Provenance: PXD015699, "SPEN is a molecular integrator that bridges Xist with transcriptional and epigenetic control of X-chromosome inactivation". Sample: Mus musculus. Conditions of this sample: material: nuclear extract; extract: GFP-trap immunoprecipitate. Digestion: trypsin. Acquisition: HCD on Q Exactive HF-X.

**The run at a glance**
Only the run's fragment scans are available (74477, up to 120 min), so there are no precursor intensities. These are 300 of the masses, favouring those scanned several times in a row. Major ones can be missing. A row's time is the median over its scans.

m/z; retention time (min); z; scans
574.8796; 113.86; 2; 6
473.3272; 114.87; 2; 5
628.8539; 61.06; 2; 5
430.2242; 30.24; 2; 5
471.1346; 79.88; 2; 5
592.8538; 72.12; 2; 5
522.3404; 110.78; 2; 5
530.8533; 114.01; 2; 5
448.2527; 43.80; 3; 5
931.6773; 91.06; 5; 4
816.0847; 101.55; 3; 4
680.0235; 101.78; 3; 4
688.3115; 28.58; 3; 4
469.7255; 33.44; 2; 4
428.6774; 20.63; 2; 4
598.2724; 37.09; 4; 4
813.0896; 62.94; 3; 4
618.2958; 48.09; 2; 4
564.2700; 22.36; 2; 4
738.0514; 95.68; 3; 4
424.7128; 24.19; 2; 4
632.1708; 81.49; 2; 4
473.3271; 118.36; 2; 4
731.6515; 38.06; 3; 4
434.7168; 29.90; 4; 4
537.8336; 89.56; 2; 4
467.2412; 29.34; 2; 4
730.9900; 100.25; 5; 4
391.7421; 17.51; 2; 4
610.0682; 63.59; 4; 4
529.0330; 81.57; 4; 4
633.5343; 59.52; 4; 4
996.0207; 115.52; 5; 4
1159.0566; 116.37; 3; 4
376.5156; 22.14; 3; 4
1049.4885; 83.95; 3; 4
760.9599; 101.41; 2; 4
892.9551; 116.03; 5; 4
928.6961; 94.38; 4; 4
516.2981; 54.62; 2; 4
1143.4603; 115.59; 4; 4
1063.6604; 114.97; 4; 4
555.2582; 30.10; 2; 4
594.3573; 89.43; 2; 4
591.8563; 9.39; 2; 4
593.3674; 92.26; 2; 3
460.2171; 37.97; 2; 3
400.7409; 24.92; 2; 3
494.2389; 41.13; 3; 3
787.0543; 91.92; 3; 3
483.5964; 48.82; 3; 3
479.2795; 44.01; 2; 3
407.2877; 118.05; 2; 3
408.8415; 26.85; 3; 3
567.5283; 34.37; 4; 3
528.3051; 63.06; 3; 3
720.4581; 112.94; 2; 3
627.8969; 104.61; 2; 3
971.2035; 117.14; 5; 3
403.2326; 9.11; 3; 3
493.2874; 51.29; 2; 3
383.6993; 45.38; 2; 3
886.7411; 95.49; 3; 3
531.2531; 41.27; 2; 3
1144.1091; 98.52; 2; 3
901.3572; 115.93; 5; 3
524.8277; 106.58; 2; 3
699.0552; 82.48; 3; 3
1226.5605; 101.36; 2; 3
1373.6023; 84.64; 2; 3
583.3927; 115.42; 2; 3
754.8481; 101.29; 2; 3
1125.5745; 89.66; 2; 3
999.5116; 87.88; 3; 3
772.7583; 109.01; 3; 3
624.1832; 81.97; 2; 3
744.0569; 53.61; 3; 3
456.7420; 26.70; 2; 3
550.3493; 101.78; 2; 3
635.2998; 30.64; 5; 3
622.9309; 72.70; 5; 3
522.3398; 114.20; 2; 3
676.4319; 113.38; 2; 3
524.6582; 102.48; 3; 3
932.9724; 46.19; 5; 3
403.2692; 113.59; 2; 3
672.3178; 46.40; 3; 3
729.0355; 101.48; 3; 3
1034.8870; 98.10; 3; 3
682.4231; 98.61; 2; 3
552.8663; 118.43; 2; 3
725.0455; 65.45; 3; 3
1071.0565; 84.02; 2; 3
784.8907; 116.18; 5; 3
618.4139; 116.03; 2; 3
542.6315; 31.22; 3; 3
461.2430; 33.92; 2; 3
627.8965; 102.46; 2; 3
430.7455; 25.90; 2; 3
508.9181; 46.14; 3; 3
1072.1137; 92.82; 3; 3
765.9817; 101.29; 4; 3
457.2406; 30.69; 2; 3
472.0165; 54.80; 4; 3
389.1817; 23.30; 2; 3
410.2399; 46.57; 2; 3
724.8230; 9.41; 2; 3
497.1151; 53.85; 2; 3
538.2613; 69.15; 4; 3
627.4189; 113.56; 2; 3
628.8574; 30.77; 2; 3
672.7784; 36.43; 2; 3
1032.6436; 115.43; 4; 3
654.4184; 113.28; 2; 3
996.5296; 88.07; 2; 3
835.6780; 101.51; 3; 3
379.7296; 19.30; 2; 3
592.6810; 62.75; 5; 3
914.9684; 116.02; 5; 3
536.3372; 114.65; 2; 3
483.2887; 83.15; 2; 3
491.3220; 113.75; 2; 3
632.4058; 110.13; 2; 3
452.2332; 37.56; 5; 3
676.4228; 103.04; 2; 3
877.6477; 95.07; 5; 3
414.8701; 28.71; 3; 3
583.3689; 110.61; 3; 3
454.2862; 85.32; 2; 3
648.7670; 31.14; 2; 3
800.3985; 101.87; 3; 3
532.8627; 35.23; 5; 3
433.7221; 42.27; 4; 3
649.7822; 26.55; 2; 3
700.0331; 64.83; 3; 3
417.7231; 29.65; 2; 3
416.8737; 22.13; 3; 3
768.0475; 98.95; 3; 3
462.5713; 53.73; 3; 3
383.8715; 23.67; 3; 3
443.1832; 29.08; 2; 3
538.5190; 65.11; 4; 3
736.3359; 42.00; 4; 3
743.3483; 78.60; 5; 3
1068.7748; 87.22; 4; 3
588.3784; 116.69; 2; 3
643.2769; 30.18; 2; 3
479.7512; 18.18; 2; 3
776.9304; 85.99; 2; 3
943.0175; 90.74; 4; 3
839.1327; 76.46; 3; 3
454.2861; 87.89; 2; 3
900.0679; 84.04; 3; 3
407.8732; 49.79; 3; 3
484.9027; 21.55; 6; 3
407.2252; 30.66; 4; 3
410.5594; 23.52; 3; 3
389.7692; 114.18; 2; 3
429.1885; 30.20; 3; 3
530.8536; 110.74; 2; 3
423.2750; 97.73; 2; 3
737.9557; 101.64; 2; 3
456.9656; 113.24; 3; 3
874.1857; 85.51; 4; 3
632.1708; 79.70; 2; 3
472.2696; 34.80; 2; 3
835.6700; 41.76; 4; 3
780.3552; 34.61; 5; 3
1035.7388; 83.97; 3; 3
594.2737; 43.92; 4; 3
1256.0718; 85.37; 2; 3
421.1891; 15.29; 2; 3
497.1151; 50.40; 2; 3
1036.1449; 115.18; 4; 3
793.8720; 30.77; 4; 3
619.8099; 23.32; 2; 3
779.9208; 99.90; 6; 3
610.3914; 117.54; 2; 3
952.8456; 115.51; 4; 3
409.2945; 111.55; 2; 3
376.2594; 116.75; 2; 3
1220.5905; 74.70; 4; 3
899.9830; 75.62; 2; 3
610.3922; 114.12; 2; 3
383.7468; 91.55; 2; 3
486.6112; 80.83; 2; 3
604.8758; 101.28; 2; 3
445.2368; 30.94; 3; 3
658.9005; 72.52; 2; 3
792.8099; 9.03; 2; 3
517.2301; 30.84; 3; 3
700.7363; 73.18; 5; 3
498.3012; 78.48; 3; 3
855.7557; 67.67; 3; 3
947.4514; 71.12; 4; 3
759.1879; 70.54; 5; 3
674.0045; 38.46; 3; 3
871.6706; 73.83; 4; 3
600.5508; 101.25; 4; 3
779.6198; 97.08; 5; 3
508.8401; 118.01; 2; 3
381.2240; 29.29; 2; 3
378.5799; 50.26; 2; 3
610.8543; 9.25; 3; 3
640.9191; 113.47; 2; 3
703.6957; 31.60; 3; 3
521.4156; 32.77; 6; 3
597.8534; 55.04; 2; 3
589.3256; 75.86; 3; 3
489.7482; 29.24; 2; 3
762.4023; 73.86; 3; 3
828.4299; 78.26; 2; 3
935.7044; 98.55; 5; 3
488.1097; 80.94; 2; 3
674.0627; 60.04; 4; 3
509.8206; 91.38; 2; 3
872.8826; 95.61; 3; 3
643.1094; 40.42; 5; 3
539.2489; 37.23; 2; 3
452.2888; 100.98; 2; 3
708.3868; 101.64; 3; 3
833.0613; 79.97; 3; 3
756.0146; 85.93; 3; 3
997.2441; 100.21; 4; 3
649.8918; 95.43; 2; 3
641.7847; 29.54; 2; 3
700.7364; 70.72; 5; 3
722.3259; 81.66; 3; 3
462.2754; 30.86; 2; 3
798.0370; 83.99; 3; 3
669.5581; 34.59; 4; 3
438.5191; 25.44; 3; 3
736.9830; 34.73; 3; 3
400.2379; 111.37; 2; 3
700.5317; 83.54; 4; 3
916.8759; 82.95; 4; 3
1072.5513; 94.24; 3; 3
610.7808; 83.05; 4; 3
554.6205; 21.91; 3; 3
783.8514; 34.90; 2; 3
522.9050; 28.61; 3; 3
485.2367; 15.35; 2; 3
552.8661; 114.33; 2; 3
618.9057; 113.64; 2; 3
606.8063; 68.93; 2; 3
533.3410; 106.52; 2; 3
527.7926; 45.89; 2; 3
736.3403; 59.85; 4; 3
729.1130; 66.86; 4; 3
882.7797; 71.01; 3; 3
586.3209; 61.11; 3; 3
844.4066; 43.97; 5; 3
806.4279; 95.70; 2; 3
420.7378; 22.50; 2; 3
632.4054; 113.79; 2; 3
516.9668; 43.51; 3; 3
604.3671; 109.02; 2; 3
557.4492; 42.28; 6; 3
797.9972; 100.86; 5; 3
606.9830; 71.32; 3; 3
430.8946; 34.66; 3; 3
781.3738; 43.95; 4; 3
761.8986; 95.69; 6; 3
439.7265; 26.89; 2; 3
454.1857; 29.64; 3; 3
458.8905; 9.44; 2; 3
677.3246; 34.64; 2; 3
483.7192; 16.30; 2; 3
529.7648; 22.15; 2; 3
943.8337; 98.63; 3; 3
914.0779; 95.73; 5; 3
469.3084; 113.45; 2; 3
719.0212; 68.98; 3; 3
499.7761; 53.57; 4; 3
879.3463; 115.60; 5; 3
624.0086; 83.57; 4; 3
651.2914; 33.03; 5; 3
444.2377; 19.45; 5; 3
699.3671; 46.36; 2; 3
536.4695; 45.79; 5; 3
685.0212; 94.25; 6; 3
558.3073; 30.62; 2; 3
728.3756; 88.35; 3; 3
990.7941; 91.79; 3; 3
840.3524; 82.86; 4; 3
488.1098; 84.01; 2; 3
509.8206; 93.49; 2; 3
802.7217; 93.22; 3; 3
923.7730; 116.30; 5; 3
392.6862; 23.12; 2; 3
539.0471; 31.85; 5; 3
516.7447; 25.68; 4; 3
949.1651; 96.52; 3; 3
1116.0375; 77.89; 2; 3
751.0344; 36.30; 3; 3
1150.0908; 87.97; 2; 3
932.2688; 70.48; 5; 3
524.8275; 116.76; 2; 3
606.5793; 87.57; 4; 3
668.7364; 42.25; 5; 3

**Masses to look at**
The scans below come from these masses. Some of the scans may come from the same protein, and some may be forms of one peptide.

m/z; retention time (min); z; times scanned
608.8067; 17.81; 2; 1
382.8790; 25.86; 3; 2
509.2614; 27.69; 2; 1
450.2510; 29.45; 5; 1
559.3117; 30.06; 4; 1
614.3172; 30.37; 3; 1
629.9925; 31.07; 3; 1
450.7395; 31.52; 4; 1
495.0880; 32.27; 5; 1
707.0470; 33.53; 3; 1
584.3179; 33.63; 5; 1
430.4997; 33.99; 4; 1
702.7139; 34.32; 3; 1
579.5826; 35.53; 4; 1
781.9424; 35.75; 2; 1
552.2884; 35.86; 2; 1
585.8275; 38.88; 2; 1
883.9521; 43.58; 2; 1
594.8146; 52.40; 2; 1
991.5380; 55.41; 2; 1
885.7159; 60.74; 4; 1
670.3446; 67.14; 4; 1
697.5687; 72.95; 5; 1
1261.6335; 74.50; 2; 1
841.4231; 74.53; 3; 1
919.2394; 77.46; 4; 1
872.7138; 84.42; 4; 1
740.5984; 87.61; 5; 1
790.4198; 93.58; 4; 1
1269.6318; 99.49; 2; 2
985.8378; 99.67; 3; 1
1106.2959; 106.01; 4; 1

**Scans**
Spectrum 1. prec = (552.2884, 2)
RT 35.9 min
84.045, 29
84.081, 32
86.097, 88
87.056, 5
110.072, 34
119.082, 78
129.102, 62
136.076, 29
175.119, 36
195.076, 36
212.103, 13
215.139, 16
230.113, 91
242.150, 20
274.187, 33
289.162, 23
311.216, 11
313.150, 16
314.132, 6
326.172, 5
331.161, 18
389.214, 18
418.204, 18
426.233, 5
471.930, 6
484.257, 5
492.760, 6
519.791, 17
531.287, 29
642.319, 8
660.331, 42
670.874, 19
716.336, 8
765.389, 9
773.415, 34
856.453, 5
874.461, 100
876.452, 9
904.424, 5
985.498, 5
Top hit: TQTLELENR
Posterior probability: 0.99
Fragment ions:
* 84.045 = imm. E-H2O
* 86.097 = imm. L/I
* 87.056 = imm. N
* 175.119 = y1
* 212.103 = b2-H2O
* 215.139 = internal TL
* 230.113 = b2
* 289.162 = y2
* 313.150 = b3-H2O
* 314.132 = b3-NH3
* 331.161 = b3
* 418.204 = y3
* 426.233 = b4-H2O
* 492.760 = y8-H2O(2+)
* 531.287 = y4
* 642.319 = y5-H2O
* 660.331 = y5
* 773.415 = y6
* 856.453 = y7-H2O
* 874.461 = y7
* 985.498 = y8-NH3

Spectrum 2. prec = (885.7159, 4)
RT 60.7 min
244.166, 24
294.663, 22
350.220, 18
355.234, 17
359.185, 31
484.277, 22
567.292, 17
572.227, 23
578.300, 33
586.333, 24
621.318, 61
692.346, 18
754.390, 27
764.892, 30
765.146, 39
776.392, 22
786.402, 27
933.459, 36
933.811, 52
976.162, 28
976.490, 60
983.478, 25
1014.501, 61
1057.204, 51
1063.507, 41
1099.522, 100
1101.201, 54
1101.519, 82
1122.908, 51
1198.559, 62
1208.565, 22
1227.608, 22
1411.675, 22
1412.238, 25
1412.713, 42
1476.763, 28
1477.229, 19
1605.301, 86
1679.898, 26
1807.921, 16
Top hit: LLQELQGERLQLQEERSTLSTQLEEQERR
Posterior probability: 0.90
Fragment ions:
* 294.663 = y4(2+)
* 355.234 = b3
* 359.185 = y5(2+)
* 484.277 = b4
* 578.300 = y14(3+)
* 621.318 = y15(3+)
* 1412.238 = b24(2+)
* 1476.763 = b25(2+)
* 1605.301 = b27(2+)
* 1807.921 = b15

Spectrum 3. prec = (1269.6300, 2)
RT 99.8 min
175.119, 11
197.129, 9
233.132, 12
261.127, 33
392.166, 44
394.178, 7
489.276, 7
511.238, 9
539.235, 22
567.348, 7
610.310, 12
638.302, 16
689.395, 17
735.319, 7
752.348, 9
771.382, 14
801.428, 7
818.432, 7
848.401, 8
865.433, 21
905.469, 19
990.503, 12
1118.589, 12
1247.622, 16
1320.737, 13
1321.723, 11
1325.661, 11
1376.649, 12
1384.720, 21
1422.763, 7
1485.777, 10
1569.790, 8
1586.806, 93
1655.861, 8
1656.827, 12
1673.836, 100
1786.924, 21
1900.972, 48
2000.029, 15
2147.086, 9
Top hit: M[Oxidation]LMFVNISPLEENVSESLNSLR
Posterior probability: 0.95
Fragment ions:
* 175.119 = y1
* 197.129 = b2-CH4SO
* 233.132 = a2
* 261.127 = b2
* 392.166 = b3
* 489.276 = y4
* 511.238 = a4
* 539.235 = b4
* 610.310 = a5
* 638.302 = b5
* 689.395 = y6
* 735.319 = b6-NH3
* 752.348 = b6
* 801.428 = b7-CH4SO
* 818.432 = y7
* 848.401 = b7-NH3
* 865.433 = b7
* 905.469 = y8
* 1118.589 = y10
* 1247.622 = y11
* 1569.790 = y14-NH3
* 1586.806 = y14
* 1656.827 = b15-CH4SO
* 1673.836 = y15
* 1786.924 = y16
* 1900.972 = y17
* 2000.029 = y18
* 2147.086 = y19

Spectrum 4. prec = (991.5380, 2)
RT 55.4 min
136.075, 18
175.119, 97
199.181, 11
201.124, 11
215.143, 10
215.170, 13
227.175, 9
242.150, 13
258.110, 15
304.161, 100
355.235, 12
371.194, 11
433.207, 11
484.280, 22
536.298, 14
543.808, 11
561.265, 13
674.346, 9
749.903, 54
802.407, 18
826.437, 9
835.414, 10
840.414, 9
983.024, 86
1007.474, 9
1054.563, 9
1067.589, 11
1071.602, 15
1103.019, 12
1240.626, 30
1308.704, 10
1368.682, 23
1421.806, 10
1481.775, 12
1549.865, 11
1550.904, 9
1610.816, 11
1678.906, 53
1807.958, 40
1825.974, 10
Compared with scan 2, the neutral mass is about 1557.77 Da lighter. The peaks in common include that scan's b3, b4 and b15.
Top hit: LLQELQGERLQLQEER
Posterior probability: 0.99
Fragment ions:
* 175.119 = y1
* 199.181 = a2
* 227.175 = b2
* 242.150 = internal LQ
* 258.110 = internal QE
* 304.161 = y2
* 355.235 = b3
* 371.194 = internal LQE
* 433.207 = y3
* 484.280 = b4
* 536.298 = y8(2+)
* 561.265 = y4
* 674.346 = y5
* 749.903 = y12(2+)
* 802.407 = y6
* 983.024 = precursor-NH3(2+)
* 1054.563 = y8-NH3
* 1067.589 = b9
* 1071.602 = y8
* 1240.626 = y10-NH3
* 1368.682 = y11-NH3
* 1421.806 = b12
* 1481.775 = y12-NH3
* 1549.865 = b13
* 1610.816 = y13-NH3
* 1678.906 = b14
* 1807.958 = b15

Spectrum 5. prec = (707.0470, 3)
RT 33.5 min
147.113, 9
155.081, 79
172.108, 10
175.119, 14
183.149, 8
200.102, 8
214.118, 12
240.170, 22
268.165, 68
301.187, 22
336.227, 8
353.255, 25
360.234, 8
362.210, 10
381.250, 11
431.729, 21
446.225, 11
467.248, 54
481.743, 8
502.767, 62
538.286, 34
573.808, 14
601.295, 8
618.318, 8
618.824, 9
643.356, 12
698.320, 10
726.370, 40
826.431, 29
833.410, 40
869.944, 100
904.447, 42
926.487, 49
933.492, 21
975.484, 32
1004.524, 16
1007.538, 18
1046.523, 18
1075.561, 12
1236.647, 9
Top hit: GPLLSTVSQTQGHNAAQKGPK
Posterior probability: 0.90
Fragment ions:
* 147.113 = y1
* 155.081 = b2
* 172.108 = internal AQ-CO
* 200.102 = internal AQ
* 240.170 = a3
* 268.165 = b3
* 301.187 = y3
* 353.255 = a4
* 381.250 = b4
* 467.248 = y9-NH3(2+)
* 618.824 = y12(2+)
* 726.370 = y14(2+)
* 826.431 = y16(2+)
* 869.944 = y17(2+)
* 926.487 = y18(2+)
* 933.492 = y9-NH3
* 1007.538 = y10
* 1236.647 = y12
Further peaks fit a co-eluting peptide: LAQQHAAAAAAAAAATNQQGSAK/3 at m/z 707.70, with y6 618.318, y8 833.410, y9 904.447, y10 975.484, b11 1004.524, y11 1046.523, b12 1075.561

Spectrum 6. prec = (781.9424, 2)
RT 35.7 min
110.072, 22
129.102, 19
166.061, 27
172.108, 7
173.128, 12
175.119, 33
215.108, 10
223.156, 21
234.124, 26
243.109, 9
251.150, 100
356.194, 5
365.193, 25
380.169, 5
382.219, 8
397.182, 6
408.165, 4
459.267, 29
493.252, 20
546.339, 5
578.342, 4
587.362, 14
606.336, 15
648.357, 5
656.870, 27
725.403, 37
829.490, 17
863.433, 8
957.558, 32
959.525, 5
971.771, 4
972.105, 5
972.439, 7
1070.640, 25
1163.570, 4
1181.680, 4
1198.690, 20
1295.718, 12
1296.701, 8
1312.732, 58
Top hit: LHNQLQELKGNIR
Posterior probability: 0.99
Fragment ions:
* 110.072 = imm. H
* 175.119 = y1
* 223.156 = a2
* 243.109 = internal NQ
* 251.150 = b2
* 356.194 = internal NQL
* 365.193 = b3
* 380.169 = internal HNQ
* 459.267 = y4
* 493.252 = b4
* 578.342 = a5
* 587.362 = y5
* 606.336 = b5
* 648.357 = y11-NH3(2+)
* 656.870 = y11(2+)
* 725.403 = y12(2+)
* 829.490 = y7
* 863.433 = b7
* 1070.640 = y9
* 1198.690 = y10
* 1295.718 = y11-NH3
* 1312.732 = y11

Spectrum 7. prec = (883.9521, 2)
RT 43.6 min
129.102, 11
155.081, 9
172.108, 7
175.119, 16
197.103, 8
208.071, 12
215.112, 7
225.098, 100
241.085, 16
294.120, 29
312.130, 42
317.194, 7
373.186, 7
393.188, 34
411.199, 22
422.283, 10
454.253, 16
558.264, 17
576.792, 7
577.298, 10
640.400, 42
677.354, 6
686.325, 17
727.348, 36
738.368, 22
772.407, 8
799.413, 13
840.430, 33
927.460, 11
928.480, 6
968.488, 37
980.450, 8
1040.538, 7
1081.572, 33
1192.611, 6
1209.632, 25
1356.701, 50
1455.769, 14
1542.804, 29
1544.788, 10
Top hit: SHSVFQLQISGEHAAR
Posterior probability: 0.99
Fragment ions:
* 175.119 = y1
* 197.103 = a2
* 225.098 = b2
* 294.120 = b3-H2O
* 312.130 = b3
* 317.194 = y3
* 393.188 = b4-H2O
* 411.199 = b4
* 454.253 = y4
* 558.264 = b5
* 686.325 = b6
* 727.348 = y7
* 799.413 = b7
* 840.430 = y8
* 927.460 = b8
* 968.488 = y9
* 1081.572 = y10
* 1192.611 = y11-NH3
* 1209.632 = y11
* 1356.701 = y12
* 1455.769 = y13
* 1542.804 = y14

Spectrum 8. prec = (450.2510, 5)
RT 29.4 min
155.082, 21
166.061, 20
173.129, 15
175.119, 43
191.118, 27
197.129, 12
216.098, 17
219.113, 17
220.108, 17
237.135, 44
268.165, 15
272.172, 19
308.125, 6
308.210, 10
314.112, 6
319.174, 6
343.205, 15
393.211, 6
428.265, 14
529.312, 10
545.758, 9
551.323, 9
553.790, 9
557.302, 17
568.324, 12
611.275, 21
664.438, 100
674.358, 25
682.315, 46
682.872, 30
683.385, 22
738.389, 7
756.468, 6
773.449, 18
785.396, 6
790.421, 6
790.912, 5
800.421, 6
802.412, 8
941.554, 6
Against scan 5, the neutral mass is about 128.10 Da heavier. Shared peaks include that scan's b2 and b3. Moved by the same mass, divided by the ion's charge: scan 5's y12(2+) to 682.872 (y13(2+) here), y14(2+) to 790.421 (y15(2+) here).
Top hit: GPLLSTVSQTQGHNAAQKGPKK
Posterior probability: 0.90
Fragment ions:
* 155.082 = b2
* 268.165 = b3
* 551.323 = b6-H2O
* 568.324 = y11(2+)
* 674.358 = y13-NH3(2+)
* 682.872 = y13(2+)
* 738.389 = y14-NH3(2+)
* 756.468 = y7
* 790.421 = y15(2+)
* 941.554 = y9

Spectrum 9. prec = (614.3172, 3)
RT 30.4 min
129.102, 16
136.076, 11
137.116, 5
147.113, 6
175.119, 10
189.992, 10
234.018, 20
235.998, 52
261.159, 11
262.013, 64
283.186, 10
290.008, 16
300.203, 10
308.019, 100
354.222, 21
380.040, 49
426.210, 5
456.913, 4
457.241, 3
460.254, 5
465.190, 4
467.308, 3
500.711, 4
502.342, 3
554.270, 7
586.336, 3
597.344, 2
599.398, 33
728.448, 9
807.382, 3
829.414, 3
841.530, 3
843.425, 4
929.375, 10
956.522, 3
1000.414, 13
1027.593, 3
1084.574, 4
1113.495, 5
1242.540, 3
Top hit: RGPDQMEDALEPAKKR
Posterior probability: 0.99
Fragment ions:
* 175.119 = y1
* 283.186 = a3
* 300.203 = y5(2+)
* 426.210 = b4
* 465.190 = b8(2+)
* 500.711 = b9(2+)
* 502.342 = y4
* 554.270 = b5
* 599.398 = y5
* 728.448 = y6
* 841.530 = y7
* 929.375 = b8
* 1000.414 = b9
* 1027.593 = y9
* 1113.495 = b10
* 1242.540 = b11

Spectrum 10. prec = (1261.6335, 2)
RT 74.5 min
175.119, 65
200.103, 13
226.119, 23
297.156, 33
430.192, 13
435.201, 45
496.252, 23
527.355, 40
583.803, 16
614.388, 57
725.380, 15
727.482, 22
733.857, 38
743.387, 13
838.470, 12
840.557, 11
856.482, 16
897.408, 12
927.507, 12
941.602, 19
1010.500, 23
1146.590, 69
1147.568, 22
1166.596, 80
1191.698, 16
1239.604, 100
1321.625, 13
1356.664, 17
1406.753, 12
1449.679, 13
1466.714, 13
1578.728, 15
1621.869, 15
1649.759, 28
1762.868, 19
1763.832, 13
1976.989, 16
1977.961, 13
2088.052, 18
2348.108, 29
Top hit: TEAQVTLLAEQGDRLYGLEMER
Posterior probability: 0.99
Fragment ions:
* 175.119 = y1
* 200.103 = internal AQ
* 430.192 = b4
* 435.201 = y3
* 725.380 = b7-H2O
* 733.857 = y12(2+)
* 743.387 = b7
* 838.470 = b8-H2O
* 856.482 = b8
* 897.408 = y7
* 927.507 = b9
* 1010.500 = y8
* 1146.590 = y20(2+)
* 1166.596 = y9
* 1321.625 = y11-NH3
* 1356.664 = b13
* 1449.679 = y12-NH3
* 1466.714 = y12
* 1578.728 = y13-NH3
* 1649.759 = y14-NH3
* 1762.868 = y15-NH3
* 1976.989 = y17-NH3
* 2088.052 = b19
* 2348.108 = b21

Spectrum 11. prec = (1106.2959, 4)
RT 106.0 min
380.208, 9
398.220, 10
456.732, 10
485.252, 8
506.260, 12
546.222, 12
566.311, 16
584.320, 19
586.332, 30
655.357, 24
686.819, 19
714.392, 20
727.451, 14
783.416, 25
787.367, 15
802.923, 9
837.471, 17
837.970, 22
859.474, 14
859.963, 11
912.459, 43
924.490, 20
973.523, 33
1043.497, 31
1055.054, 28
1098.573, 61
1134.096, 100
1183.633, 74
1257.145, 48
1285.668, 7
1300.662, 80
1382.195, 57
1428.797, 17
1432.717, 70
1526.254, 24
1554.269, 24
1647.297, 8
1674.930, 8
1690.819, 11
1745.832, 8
Top hit: HLFSVAQEMSGQGWTYSFVASYVEIYNETVRDLLATGPR
Posterior probability: 0.99
Fragment ions:
* 380.208 = b3-H2O
* 398.220 = b3
* 456.732 = b8(2+)
* 485.252 = b4
* 566.311 = b5-H2O
* 584.320 = b5
* 655.357 = b6
* 686.819 = b13(2+)
* 727.451 = y7
* 783.416 = b7
* 802.923 = y14(2+)
* 859.474 = y15(2+)
* 912.459 = b8
* 973.523 = y17(2+)
* 1043.497 = b9
* 1055.054 = y18(2+)
* 1098.573 = y19(2+)
* 1134.096 = y20(2+)
* 1183.633 = y21(2+)
* 1257.145 = y22(2+)
* 1300.662 = y23(2+)
* 1382.195 = y24(2+)
* 1432.717 = y25(2+)
* 1554.269 = y27(2+)

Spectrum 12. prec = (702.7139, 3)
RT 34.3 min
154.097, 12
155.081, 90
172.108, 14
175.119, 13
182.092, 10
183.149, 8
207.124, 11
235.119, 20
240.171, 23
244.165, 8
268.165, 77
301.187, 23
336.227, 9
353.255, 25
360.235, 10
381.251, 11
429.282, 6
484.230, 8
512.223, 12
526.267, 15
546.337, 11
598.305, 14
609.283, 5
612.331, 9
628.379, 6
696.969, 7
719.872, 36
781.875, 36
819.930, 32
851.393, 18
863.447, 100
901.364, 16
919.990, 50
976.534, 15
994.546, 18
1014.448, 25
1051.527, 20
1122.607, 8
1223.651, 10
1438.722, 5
Top hit: GPLLSTVSQTQGHTAAQKGPK
Posterior probability: 0.99
Fragment ions:
* 155.081 = b2
* 240.171 = a3
* 244.165 = y2
* 268.165 = b3
* 301.187 = y3
* 353.255 = a4
* 381.251 = b4
* 429.282 = y4
* 612.331 = y12(2+)
* 628.379 = y6
* 719.872 = y14(2+)
* 819.930 = y16(2+)
* 863.447 = y17(2+)
* 919.990 = y18(2+)
* 976.534 = y19(2+)
* 994.546 = y10
* 1122.607 = y11
* 1223.651 = y12

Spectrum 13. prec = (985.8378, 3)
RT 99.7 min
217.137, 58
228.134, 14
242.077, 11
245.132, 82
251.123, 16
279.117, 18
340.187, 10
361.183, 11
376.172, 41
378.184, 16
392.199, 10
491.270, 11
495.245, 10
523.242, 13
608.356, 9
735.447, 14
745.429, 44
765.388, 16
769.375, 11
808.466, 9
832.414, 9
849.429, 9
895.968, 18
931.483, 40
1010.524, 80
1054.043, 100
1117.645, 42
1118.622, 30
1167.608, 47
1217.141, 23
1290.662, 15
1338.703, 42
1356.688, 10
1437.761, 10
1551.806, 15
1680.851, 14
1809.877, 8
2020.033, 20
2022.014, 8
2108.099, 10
Top hit: MLMFVNISPLEENVSESLNSLRFASK
Posterior probability: 0.99
Fragment ions:
* 217.137 = a2
* 228.134 = internal NI
* 245.132 = b2
* 251.123 = internal MF-CO
* 279.117 = internal MF
* 340.187 = internal PLE
* 376.172 = b3
* 378.184 = internal MFV
* 392.199 = internal LMF
* 491.270 = internal LMFV
* 495.245 = a4
* 523.242 = b4
* 608.356 = y5
* 808.466 = y7
* 832.414 = b7-NH3
* 849.429 = b7
* 1010.524 = y18(2+)
* 1054.043 = y19(2+)
* 1167.608 = y21(2+)
* 1217.141 = y22(2+)
* 1290.662 = y23(2+)
* 1338.703 = y12
* 1437.761 = y13
* 1551.806 = y14
* 1680.851 = y15
* 1809.877 = y16
* 2020.033 = y18

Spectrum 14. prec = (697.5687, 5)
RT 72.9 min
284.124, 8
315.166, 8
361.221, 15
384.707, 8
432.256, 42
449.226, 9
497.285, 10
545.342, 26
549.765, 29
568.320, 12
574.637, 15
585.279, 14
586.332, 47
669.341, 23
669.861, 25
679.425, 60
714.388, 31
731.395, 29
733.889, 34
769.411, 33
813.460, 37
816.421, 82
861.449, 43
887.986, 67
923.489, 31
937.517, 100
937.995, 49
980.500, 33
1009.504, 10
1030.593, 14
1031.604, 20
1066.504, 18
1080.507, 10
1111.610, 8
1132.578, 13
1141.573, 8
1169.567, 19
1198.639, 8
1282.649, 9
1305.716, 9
Top hit: GLREQLREVQEQATTLGTERNTLEGELASVR
Posterior probability: 0.90
Fragment ions:
* 361.221 = y3
* 432.256 = y4
* 545.342 = y5
* 669.861 = b11(2+)
* 733.889 = b12(2+)
* 769.411 = b13(2+)
* 816.421 = y15(2+)
* 861.449 = b15-H2O(2+)
* 923.489 = y17(2+)
* 980.500 = b26(3+)

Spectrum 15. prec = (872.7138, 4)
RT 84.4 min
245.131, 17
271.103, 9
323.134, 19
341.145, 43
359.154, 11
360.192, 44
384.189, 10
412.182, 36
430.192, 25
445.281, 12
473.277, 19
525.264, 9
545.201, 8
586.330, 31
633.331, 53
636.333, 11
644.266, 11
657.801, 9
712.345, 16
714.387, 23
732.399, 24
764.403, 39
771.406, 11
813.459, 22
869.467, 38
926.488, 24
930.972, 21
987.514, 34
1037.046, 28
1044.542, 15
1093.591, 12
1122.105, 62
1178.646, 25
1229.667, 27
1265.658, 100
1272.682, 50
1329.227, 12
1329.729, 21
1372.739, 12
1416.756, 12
Top hit: ETQAINSSLSTLGLVIMALSNKESHVPYRNSK
Posterior probability: 0.90
Fragment ions:
* 245.131 = internal IM
* 341.145 = b3-H2O
* 359.154 = b3
* 360.192 = internal VPY
* 412.182 = b4-H2O
* 430.192 = b4
* 525.264 = b5-H2O
* 764.403 = y6
* 930.972 = y16(2+)
* 987.514 = y17(2+)
* 1037.046 = y18(2+)
* 1093.591 = y19(2+)
* 1122.105 = y20(2+)
* 1178.646 = y21(2+)
* 1272.682 = y23(2+)
* 1329.227 = y24(2+)
* 1329.729 = y24(2+) 13C
* 1372.739 = y25(2+)

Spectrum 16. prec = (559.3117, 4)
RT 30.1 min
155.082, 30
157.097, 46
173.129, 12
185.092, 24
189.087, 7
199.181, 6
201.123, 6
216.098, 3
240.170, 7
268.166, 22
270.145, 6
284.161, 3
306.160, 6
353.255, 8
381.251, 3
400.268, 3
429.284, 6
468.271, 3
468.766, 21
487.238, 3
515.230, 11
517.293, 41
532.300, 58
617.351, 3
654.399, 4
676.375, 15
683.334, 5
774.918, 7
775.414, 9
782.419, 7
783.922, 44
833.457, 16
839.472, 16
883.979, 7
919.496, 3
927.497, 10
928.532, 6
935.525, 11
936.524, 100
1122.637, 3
Relative to scan 12, the neutral mass is about 128.10 Da heavier. The peaks in common include scan 12's b2, b3 and b4. Moved by the same mass, divided by the ion's charge: scan 12's y3 to 429.284 (y4 here), y10 to 1122.637 (y11 here), y12(2+) to 676.375 (y13(2+) here), y14(2+) to 783.922 (y15(2+) here), y16(2+) to 883.979 (y17(2+) here).
Top hit: GPLLSTVSQTQGHTAAQKGPKK
Posterior probability: 0.90
Fragment ions:
* 155.082 = b2
* 240.170 = a3
* 268.166 = b3
* 353.255 = a4
* 381.251 = b4
* 429.284 = y4
* 676.375 = y13(2+)
* 774.918 = y15-H2O(2+)
* 775.414 = y15-H2O(2+) 13C
* 783.922 = y15(2+)
* 833.457 = y16(2+)
* 883.979 = y17(2+)
* 927.497 = y18(2+)
* 1122.637 = y11

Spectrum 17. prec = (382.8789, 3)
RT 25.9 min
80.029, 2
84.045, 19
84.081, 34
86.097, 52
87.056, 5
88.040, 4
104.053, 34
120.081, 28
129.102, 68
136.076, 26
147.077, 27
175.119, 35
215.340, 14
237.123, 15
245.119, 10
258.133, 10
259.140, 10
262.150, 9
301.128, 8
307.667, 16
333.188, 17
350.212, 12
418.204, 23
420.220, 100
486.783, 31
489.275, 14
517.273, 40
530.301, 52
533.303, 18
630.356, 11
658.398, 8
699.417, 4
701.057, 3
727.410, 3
Top hit: SSSRVPLSASR
Posterior probability: 0.99
Fragment ions:
* 86.097 = imm. L/I
* 147.077 = a2
* 175.119 = y1
* 259.140 = b5(2+)
* 262.150 = y2
* 307.667 = b6(2+)
* 333.188 = y3
* 418.204 = b4
* 420.220 = y4
* 486.783 = y9(2+)
* 489.275 = a5
* 517.273 = b5
* 530.301 = y10(2+)
* 533.303 = y5
* 630.356 = y6
* 699.417 = a7
* 727.410 = b7

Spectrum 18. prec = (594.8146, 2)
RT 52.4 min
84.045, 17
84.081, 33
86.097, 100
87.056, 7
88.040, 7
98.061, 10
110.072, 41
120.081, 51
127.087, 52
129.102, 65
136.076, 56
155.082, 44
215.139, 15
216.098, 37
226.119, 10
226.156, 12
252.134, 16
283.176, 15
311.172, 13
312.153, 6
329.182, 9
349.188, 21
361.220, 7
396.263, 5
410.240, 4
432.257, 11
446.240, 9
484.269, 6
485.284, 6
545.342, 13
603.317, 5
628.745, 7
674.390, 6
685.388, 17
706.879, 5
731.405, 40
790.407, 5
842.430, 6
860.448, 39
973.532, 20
Against scan 14, this peptide measures about 2295.19 Da lighter. The peaks in common include scan 14's y3, y4 and y5.
Top hit: NTLEGELASVR
Posterior probability: 0.99
Fragment ions:
* 84.045 = imm. E-H2O
* 86.097 = imm. L/I
* 87.056 = a1
* 216.098 = b2
* 311.172 = b3-H2O
* 312.153 = b3-NH3
* 329.182 = b3
* 361.220 = y3
* 432.257 = y4
* 545.342 = y5
* 674.390 = y6
* 731.405 = y7
* 842.430 = y8-H2O
* 860.448 = y8
* 973.532 = y9
Further peaks fit a co-eluting peptide: GPPPPPGDENREMDDPSVGPKIPQALEK/5 at m/z 594.30, with b2 155.082, b3 252.134, b4 349.188, b5 446.240, y6 685.388

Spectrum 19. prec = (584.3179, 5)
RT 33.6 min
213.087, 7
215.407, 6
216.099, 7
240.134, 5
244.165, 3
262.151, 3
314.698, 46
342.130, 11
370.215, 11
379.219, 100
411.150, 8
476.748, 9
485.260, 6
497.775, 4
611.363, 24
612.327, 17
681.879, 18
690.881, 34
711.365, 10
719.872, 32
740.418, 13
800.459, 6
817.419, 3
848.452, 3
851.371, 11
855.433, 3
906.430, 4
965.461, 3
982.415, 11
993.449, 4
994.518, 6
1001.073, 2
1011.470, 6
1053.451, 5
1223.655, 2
Relative to scan 12, this peptide measures about 811.43 Da heavier. Recurring here: that scan's y2, y12, y12(2+) and y14(2+).
Top hit: VDTSRPRGPLLSTVSQTQGHTAAQKGPK
Posterior probability: 0.90
Fragment ions:
* 216.099 = internal SQ
* 244.165 = y2
* 497.775 = y10(2+)
* 612.327 = y12(2+)
* 681.879 = b13-H2O(2+)
* 690.881 = b13(2+)
* 711.365 = y14-NH3(2+)
* 719.872 = y14(2+)
* 740.418 = b14(2+)
* 800.459 = y8
* 1223.655 = y12

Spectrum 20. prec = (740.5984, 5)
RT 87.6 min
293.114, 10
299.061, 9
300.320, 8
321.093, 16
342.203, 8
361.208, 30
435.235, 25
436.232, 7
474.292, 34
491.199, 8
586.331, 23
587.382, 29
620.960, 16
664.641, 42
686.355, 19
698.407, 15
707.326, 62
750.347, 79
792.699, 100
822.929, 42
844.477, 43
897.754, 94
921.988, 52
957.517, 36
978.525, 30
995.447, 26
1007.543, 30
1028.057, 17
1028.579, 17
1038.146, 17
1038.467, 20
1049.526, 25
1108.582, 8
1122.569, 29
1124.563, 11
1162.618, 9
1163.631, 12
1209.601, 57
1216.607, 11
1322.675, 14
Top hit: DRLRETQAINSSLSTLGLVIMALSNKESHVPYR
Posterior probability: 0.60
Fragment ions:
* 435.235 = y3
* 686.355 = b12(2+)
* 822.929 = y14(2+)
* 921.988 = b17(2+)
* 957.517 = y17(2+)
* 978.525 = b18(2+)
* 1028.057 = b19(2+)
* 1216.607 = y10

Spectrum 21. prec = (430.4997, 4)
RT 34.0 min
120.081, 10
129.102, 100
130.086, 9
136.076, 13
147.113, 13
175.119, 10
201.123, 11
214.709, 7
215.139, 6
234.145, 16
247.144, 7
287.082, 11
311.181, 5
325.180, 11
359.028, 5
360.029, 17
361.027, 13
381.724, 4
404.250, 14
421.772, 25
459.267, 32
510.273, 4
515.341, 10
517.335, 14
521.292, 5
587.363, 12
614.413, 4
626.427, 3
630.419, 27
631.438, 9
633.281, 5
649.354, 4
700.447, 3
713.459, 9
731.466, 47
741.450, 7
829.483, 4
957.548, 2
Relative to scan 6, this peptide measures about 156.10 Da heavier. The peaks in common include scan 6's y1, y4, y5 and y7. Moved by the same mass: that scan's b3 to 521.292 (b4 here), b4 to 649.354 (b5 here).
Top hit: RLHNQLQELKGNIR
Posterior probability: 0.99
Fragment ions:
* 175.119 = y1
* 325.180 = b5(2+)
* 381.724 = b6(2+)
* 459.267 = y4
* 510.273 = b8(2+)
* 521.292 = b4
* 587.363 = y5
* 649.354 = b5
* 700.447 = y6
* 829.483 = y7
* 957.548 = y8

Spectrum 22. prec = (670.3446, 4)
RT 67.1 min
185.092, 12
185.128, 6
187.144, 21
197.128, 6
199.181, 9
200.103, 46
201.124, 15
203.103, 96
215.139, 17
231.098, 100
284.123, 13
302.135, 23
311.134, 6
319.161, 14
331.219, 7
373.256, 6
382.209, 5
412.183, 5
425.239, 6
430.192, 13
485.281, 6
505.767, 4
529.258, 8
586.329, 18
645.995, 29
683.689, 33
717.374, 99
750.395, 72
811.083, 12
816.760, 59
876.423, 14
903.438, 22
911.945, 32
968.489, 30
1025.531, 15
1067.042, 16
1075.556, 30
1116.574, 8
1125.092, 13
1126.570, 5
Top hit: TEAQVTLLAEQGDRLYGLEMERR
Posterior probability: 0.90
Fragment ions:
* 185.128 = internal LA
* 187.144 = internal TL-CO
* 197.128 = internal TL-H2O
* 200.103 = internal AQ
* 201.124 = internal VT
* 203.103 = a2
* 215.139 = internal TL
* 231.098 = b2
* 284.123 = b3-H2O
* 302.135 = b3
* 331.219 = y2
* 412.183 = b4-H2O
* 430.192 = b4
* 529.258 = b5
* 645.995 = y16(3+)
* 683.689 = y17(3+)
* 717.374 = y18(3+)
* 750.395 = y19(3+)
* 816.760 = y21(3+)
* 876.423 = y14(2+)
* 903.438 = y15-NH3(2+)
* 911.945 = y15(2+)
* 968.489 = y16(2+)
* 1067.042 = y18-NH3(2+)
* 1075.556 = y18(2+)
* 1116.574 = y19-NH3(2+)
* 1125.092 = y19(2+)

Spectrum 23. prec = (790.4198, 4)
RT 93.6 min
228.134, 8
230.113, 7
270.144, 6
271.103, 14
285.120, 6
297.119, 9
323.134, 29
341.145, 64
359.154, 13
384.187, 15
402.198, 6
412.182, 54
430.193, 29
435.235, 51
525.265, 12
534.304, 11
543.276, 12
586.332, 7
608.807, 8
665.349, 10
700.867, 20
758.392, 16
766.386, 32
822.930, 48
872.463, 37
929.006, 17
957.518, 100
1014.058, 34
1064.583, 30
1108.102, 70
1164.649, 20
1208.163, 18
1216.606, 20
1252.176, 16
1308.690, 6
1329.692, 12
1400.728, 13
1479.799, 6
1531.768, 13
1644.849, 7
Against scan 15, this peptide measures about 329.18 Da lighter. Shared peaks include scan 15's b3 and b4. Moved by the same mass, divided by the ion's charge: that scan's y6 to 435.235 (y3 here), y16(2+) to 766.386 (y13(2+) here), y17(2+) to 822.930 (y14(2+) here), y18(2+) to 872.463 (y15(2+) here), y19(2+) to 929.006 (y16(2+) here).
Top hit: ETQAINSSLSTLGLVIMALSNKESHVPYR
Posterior probability: 0.99
Fragment ions:
* 228.134 = internal IN
* 230.113 = internal TQ
* 341.145 = b3-H2O
* 359.154 = b3
* 402.198 = a4
* 412.182 = b4-H2O
* 430.193 = b4
* 435.235 = y3
* 525.265 = b5-H2O
* 534.304 = y4
* 543.276 = b5
* 608.807 = y10(2+)
* 665.349 = y11(2+)
* 700.867 = y12(2+)
* 758.392 = y6
* 766.386 = y13(2+)
* 822.930 = y14(2+)
* 872.463 = y15(2+)
* 929.006 = y16(2+)
* 957.518 = y17(2+)
* 1014.058 = y18(2+)
* 1064.583 = y19(2+)
* 1108.102 = y20(2+)
* 1164.649 = y21(2+)
* 1208.163 = y22(2+)
* 1216.606 = y10
* 1308.690 = y24(2+)
* 1329.692 = y11
* 1400.728 = y12
* 1531.768 = y13
* 1644.849 = y14

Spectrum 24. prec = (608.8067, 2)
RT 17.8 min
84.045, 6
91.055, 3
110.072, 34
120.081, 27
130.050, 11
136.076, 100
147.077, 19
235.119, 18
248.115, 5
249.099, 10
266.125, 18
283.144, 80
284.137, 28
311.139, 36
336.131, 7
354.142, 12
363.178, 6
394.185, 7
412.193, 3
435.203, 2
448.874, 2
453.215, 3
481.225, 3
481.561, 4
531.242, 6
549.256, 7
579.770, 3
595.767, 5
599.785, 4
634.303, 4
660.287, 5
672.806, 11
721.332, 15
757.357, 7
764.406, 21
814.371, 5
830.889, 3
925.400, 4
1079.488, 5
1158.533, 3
Top hit: ESHVPYRNSK
Posterior probability: 0.60
Fragment ions:
* 84.045 = imm. E-H2O
* 110.072 = imm. H
* 136.076 = imm. Y
* 336.131 = b3-H2O
* 354.142 = b3
* 435.203 = b4-H2O
* 453.215 = b4
* 764.406 = y6

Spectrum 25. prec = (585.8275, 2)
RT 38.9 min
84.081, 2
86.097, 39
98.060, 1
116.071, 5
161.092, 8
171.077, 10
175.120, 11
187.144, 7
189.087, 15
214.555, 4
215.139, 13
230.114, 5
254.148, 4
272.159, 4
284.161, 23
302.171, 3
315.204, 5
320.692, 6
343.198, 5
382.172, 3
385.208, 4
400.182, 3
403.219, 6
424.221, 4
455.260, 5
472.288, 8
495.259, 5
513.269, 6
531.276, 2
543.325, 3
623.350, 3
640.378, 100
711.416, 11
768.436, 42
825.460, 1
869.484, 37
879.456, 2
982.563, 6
Top hit: STLTGAPAPTVR
Posterior probability: 0.99
Fragment ions:
* 86.097 = imm. L/I
* 161.092 = a2
* 171.077 = b2-H2O
* 175.120 = y1
* 187.144 = internal TL-CO
* 189.087 = b2
* 215.139 = internal TL
* 230.114 = internal TGA
* 254.148 = internal LTG-H2O
* 272.159 = internal LTG
* 284.161 = b3-H2O
* 302.171 = b3
* 320.692 = y6(2+)
* 343.198 = internal LTGA
* 385.208 = b4-H2O
* 403.219 = b4
* 455.260 = y4-NH3
* 472.288 = y4
* 513.269 = b6-H2O
* 531.276 = b6
* 543.325 = y5
* 623.350 = y6-NH3
* 640.378 = y6
* 711.416 = y7
* 768.436 = y8
* 869.484 = y9
* 879.456 = b10-H2O
* 982.563 = y10

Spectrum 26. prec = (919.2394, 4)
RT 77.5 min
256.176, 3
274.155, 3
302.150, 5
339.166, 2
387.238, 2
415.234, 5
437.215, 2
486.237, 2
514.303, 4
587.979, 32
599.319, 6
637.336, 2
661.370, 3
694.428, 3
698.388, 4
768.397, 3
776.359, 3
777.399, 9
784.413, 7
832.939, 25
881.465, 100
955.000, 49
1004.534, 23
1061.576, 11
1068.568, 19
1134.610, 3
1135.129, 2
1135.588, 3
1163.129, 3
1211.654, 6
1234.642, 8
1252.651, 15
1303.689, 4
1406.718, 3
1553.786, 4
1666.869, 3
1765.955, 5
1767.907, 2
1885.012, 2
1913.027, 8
Top hit: VRPVLEGESTPSPGFLVFPPGPAGPSDRPTGLSLSR
Posterior probability: 0.90
Fragment ions:
* 256.176 = b2
* 302.150 = internal PGF
* 339.166 = internal PSPG
* 415.234 = internal PGFL
* 486.237 = internal PSPGF
* 514.303 = internal PGFLV
* 587.979 = y18(3+)
* 599.319 = internal PSPGFL
* 661.370 = internal PGFLVF
* 694.428 = b6
* 768.397 = b15-H2O(2+)
* 777.399 = b15(2+)
* 784.413 = y16(2+)
* 832.939 = y17(2+)
* 881.465 = y18(2+)
* 955.000 = y19(2+)
* 1004.534 = y20(2+)
* 1068.568 = b10
* 1134.610 = y22(2+)
* 1163.129 = y23(2+)
* 1211.654 = y24(2+)
* 1234.642 = b12-H2O
* 1252.651 = b12
* 1303.689 = y26(2+)
* 1406.718 = b14
* 1553.786 = b15
* 1666.869 = b16
* 1765.955 = b17
* 1885.012 = a18
* 1913.027 = b18

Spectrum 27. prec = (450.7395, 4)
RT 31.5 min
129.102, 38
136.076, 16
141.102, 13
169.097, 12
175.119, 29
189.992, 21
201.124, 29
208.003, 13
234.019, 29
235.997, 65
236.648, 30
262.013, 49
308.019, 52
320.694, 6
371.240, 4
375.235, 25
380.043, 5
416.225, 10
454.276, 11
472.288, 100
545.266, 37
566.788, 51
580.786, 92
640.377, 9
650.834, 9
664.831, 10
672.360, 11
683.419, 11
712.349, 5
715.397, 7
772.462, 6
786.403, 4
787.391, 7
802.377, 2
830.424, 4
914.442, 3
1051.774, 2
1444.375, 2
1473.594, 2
Relative to scan 25, the neutral mass is about 629.29 Da heavier. The peaks in common include scan 25's y1, y4, y6 and y6(2+).
Top hit: SDDRRSTLTGAPAPTVR
Posterior probability: 0.90
Fragment ions:
* 141.102 = internal AP-CO
* 169.097 = internal AP
* 175.119 = y1
* 201.124 = internal TV
* 236.648 = y4(2+)
* 320.694 = y6(2+)
* 375.235 = y3
* 454.276 = y4-H2O
* 472.288 = y4
* 545.266 = b10(2+)
* 580.786 = b11(2+)
* 640.377 = y6
* 664.831 = b13(2+)

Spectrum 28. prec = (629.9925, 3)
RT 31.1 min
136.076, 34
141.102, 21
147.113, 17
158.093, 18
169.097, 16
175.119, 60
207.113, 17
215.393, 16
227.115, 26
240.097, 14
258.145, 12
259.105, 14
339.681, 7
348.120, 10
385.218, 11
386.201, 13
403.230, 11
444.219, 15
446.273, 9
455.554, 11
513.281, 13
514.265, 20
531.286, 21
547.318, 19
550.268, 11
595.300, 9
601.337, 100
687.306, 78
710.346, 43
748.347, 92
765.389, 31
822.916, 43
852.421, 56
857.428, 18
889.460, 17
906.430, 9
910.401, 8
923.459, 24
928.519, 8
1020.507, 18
Top hit: SRAEQDQQRLETLSAR
Posterior probability: 0.99
Fragment ions:
* 158.093 = b3(2+)
* 175.119 = y1
* 227.115 = b2-NH3
* 444.219 = b4
* 446.273 = y4
* 547.318 = y5
* 550.268 = b9(2+)
* 601.337 = y10(2+)
* 687.306 = b6
* 822.916 = y14(2+)
* 857.428 = b15(2+)
* 928.519 = y8-NH3

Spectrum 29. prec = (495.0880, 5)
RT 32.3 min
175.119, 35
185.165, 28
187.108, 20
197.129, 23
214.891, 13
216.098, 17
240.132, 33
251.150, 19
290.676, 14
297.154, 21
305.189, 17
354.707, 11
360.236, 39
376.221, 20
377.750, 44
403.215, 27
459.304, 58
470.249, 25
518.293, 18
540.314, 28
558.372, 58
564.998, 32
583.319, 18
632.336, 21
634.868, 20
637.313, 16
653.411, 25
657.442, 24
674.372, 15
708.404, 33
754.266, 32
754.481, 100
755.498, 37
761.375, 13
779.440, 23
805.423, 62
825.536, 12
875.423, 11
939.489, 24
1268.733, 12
Top hit: SQKPVPAAPAQKPGTSTAPVVVGKR
Posterior probability: 0.99
Fragment ions:
* 175.119 = y1
* 197.129 = internal PV
* 216.098 = b2
* 240.132 = internal PAA
* 297.154 = internal PAQ
* 354.707 = b7(2+)
* 360.236 = y3
* 377.750 = y7(2+)
* 459.304 = y4
* 540.314 = b5
* 558.372 = y5
* 564.998 = y17(3+)
* 634.868 = y13(2+)
* 657.442 = y6
* 708.404 = b7
* 779.440 = b8
* 825.536 = y8
* 1268.733 = y13

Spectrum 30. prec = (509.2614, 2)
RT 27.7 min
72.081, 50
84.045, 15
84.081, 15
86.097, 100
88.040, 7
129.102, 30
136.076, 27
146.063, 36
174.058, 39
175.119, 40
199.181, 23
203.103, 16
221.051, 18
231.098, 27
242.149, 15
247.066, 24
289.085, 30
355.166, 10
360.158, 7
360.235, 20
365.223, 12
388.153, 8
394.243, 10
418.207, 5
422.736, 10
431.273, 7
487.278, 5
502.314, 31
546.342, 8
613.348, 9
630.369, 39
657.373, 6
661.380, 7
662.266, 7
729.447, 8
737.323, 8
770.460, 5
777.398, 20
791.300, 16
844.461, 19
Top hit: [Acetyl]-MDVQAQRK
Posterior probability: 0.99
Fragment ions:
* 72.081 = imm. V
* 84.045 = imm. Q-NH3
* 84.081 = imm. K-NH3
* 88.040 = imm. D
* 129.102 = y1-H2O
* 146.063 = a1
* 174.058 = b1
* 289.085 = b2
* 360.158 = a3
* 365.223 = y6(2+)
* 388.153 = b3
* 422.736 = y7(2+)
* 431.273 = y3
* 502.314 = y4
* 613.348 = y5-NH3
* 630.369 = y5
* 844.461 = y7

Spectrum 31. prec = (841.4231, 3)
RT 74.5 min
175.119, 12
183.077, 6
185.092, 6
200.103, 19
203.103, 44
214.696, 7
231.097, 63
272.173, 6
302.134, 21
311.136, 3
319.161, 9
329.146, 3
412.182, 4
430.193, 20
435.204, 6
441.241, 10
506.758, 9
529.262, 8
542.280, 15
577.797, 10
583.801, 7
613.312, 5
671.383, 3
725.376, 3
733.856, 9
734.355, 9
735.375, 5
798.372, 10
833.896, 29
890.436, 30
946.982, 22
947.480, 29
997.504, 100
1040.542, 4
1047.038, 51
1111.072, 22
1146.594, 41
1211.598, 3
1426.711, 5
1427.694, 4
The same neutral mass as scan 10, in a different charge state and at about the same time. The peaks in common include that scan's b4, y1, y3, y12(2+) and y20(2+).
Top hit: TEAQVTLLAEQGDRLYGLEMER
Posterior probability: 0.99
Fragment ions:
* 175.119 = y1
* 200.103 = internal AQ
* 203.103 = a2
* 231.097 = b2
* 302.134 = b3
* 311.136 = internal EAQ-H2O
* 329.146 = internal EAQ
* 412.182 = b4-H2O
* 430.193 = b4
* 435.204 = y3
* 529.262 = b5
* 583.801 = y9(2+)
* 725.376 = b7-H2O
* 733.856 = y12(2+)
* 734.355 = y6
* 798.372 = y13(2+)
* 833.896 = y14(2+)
* 890.436 = y15(2+)
* 946.982 = y16(2+)
* 947.480 = y16(2+) 13C
* 997.504 = y17(2+)
* 1047.038 = y18(2+)
* 1111.072 = y19(2+)
* 1146.594 = y20(2+)

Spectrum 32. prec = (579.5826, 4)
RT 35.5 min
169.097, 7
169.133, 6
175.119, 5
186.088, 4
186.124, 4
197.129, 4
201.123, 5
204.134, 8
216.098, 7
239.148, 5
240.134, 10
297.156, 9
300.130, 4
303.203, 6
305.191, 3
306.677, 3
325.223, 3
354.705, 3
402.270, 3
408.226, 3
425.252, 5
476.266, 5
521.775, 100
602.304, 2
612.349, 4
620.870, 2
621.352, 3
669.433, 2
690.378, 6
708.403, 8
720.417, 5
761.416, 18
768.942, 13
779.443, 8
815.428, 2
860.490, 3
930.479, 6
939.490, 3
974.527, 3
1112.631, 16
Relative to scan 29, the neutral mass is about 156.10 Da lighter. Shared peaks include that scan's b2, b7, b7(2+) and b8. Moved by the same mass: scan 29's y3 to 204.134 (y2 here), y4 to 303.203 (y3 here), y5 to 402.270 (y4 here), y8 to 669.433 (y7 here), y13 to 1112.631 (y12 here).
Top hit: SQKPVPAAPAQKPGTSTAPVVVGK
Posterior probability: 0.90
Fragment ions:
* 186.124 = y2-H2O
* 204.134 = y2
* 216.098 = b2
* 240.134 = internal PAA
* 297.156 = internal PAQ
* 303.203 = y3
* 325.223 = internal KPV
* 354.705 = b7(2+)
* 402.270 = y4
* 408.226 = internal PAAPA
* 425.252 = internal PAQK
* 612.349 = y13-NH3(2+)
* 620.870 = y13(2+)
* 669.433 = y7
* 708.403 = b7
* 720.417 = y15(2+)
* 768.942 = y16(2+)
* 779.443 = b8
* 815.428 = b17-NH3(2+)
* 1112.631 = y12
Further peaks fit a co-eluting peptide: ANNVASDTLVR/2 at m/z 580.31, with y1 175.119, b2 186.088, b3 300.130, y6 690.378, y7 761.416, y8 860.490, y9 974.527

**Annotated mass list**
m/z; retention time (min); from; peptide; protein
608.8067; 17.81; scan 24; ESHVPYRNSK (uncertain); Kifc1, if the peptide is right
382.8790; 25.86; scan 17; SSSRVPLSASR; Kifc1
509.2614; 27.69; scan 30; [Acetyl]-MDVQAQRK; a variant or close relative of Kifc1
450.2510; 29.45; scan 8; GPLLSTVSQTQGHNAAQKGPKK; a variant or close relative of Kifc1
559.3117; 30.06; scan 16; GPLLSTVSQTQGHTAAQKGPKK; Kifc1
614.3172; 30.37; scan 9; RGPDQMEDALEPAKKR; Kifc1
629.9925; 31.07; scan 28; SRAEQDQQRLETLSAR; Kifc1
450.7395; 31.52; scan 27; SDDRRSTLTGAPAPTVR; Kifc1
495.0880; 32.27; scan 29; SQKPVPAAPAQKPGTSTAPVVVGKR; Kifc1
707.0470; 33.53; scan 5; GPLLSTVSQTQGHNAAQKGPK; a variant or close relative of Kifc1
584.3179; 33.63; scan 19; VDTSRPRGPLLSTVSQTQGHTAAQKGPK; Kifc1
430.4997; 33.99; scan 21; RLHNQLQELKGNIR; Kifc1
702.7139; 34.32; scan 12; GPLLSTVSQTQGHTAAQKGPK; Kifc1
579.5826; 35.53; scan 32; SQKPVPAAPAQKPGTSTAPVVVGK; Kifc1
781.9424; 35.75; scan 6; LHNQLQELKGNIR; Kifc1
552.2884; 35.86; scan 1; TQTLELENR; Kifc1
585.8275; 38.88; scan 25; STLTGAPAPTVR; Kifc1
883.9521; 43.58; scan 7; SHSVFQLQISGEHAAR; Kifc1
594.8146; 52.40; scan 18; NTLEGELASVR; Kifc1
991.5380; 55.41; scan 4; LLQELQGERLQLQEER; Kifc1
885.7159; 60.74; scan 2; LLQELQGERLQLQEERSTLSTQLEEQERR; Kifc1
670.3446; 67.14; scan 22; TEAQVTLLAEQGDRLYGLEMERR; Kifc1
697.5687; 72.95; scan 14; GLREQLREVQEQATTLGTERNTLEGELASVR; Kifc1
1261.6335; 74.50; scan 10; TEAQVTLLAEQGDRLYGLEMER; Kifc1
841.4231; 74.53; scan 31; TEAQVTLLAEQGDRLYGLEMER; Kifc1
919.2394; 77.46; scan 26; VRPVLEGESTPSPGFLVFPPGPAGPSDRPTGLSLSR; a variant or close relative of Kifc1
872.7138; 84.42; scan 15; ETQAINSSLSTLGLVIMALSNKESHVPYRNSK; Kifc1
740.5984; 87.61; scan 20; DRLRETQAINSSLSTLGLVIMALSNKESHVPYR (uncertain); Kifc1, if the peptide is right
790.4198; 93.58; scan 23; ETQAINSSLSTLGLVIMALSNKESHVPYR; Kifc1
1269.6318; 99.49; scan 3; M[Oxidation]LMFVNISPLEENVSESLNSLR; Kifc1
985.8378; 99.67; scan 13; MLMFVNISPLEENVSESLNSLRFASK; Kifc1
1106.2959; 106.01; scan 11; HLFSVAQEMSGQGWTYSFVASYVEIYNETVRDLLATGPR; Kifc1

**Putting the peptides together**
- Scans 1, 2, 3, 4, 5, 6, 7, 8, 9, 10, 11, 12, 13, 14, 15, 16, 17, 18, 19, 21, 22, 23, 25, 26, 27, 28, 29, 30, 31 and 32: 29 peptides of Kinesin-like protein KIFC1 (Kifc1, Q9QWT9) or of its close relatives. Scans 20 and 24 may belong here too.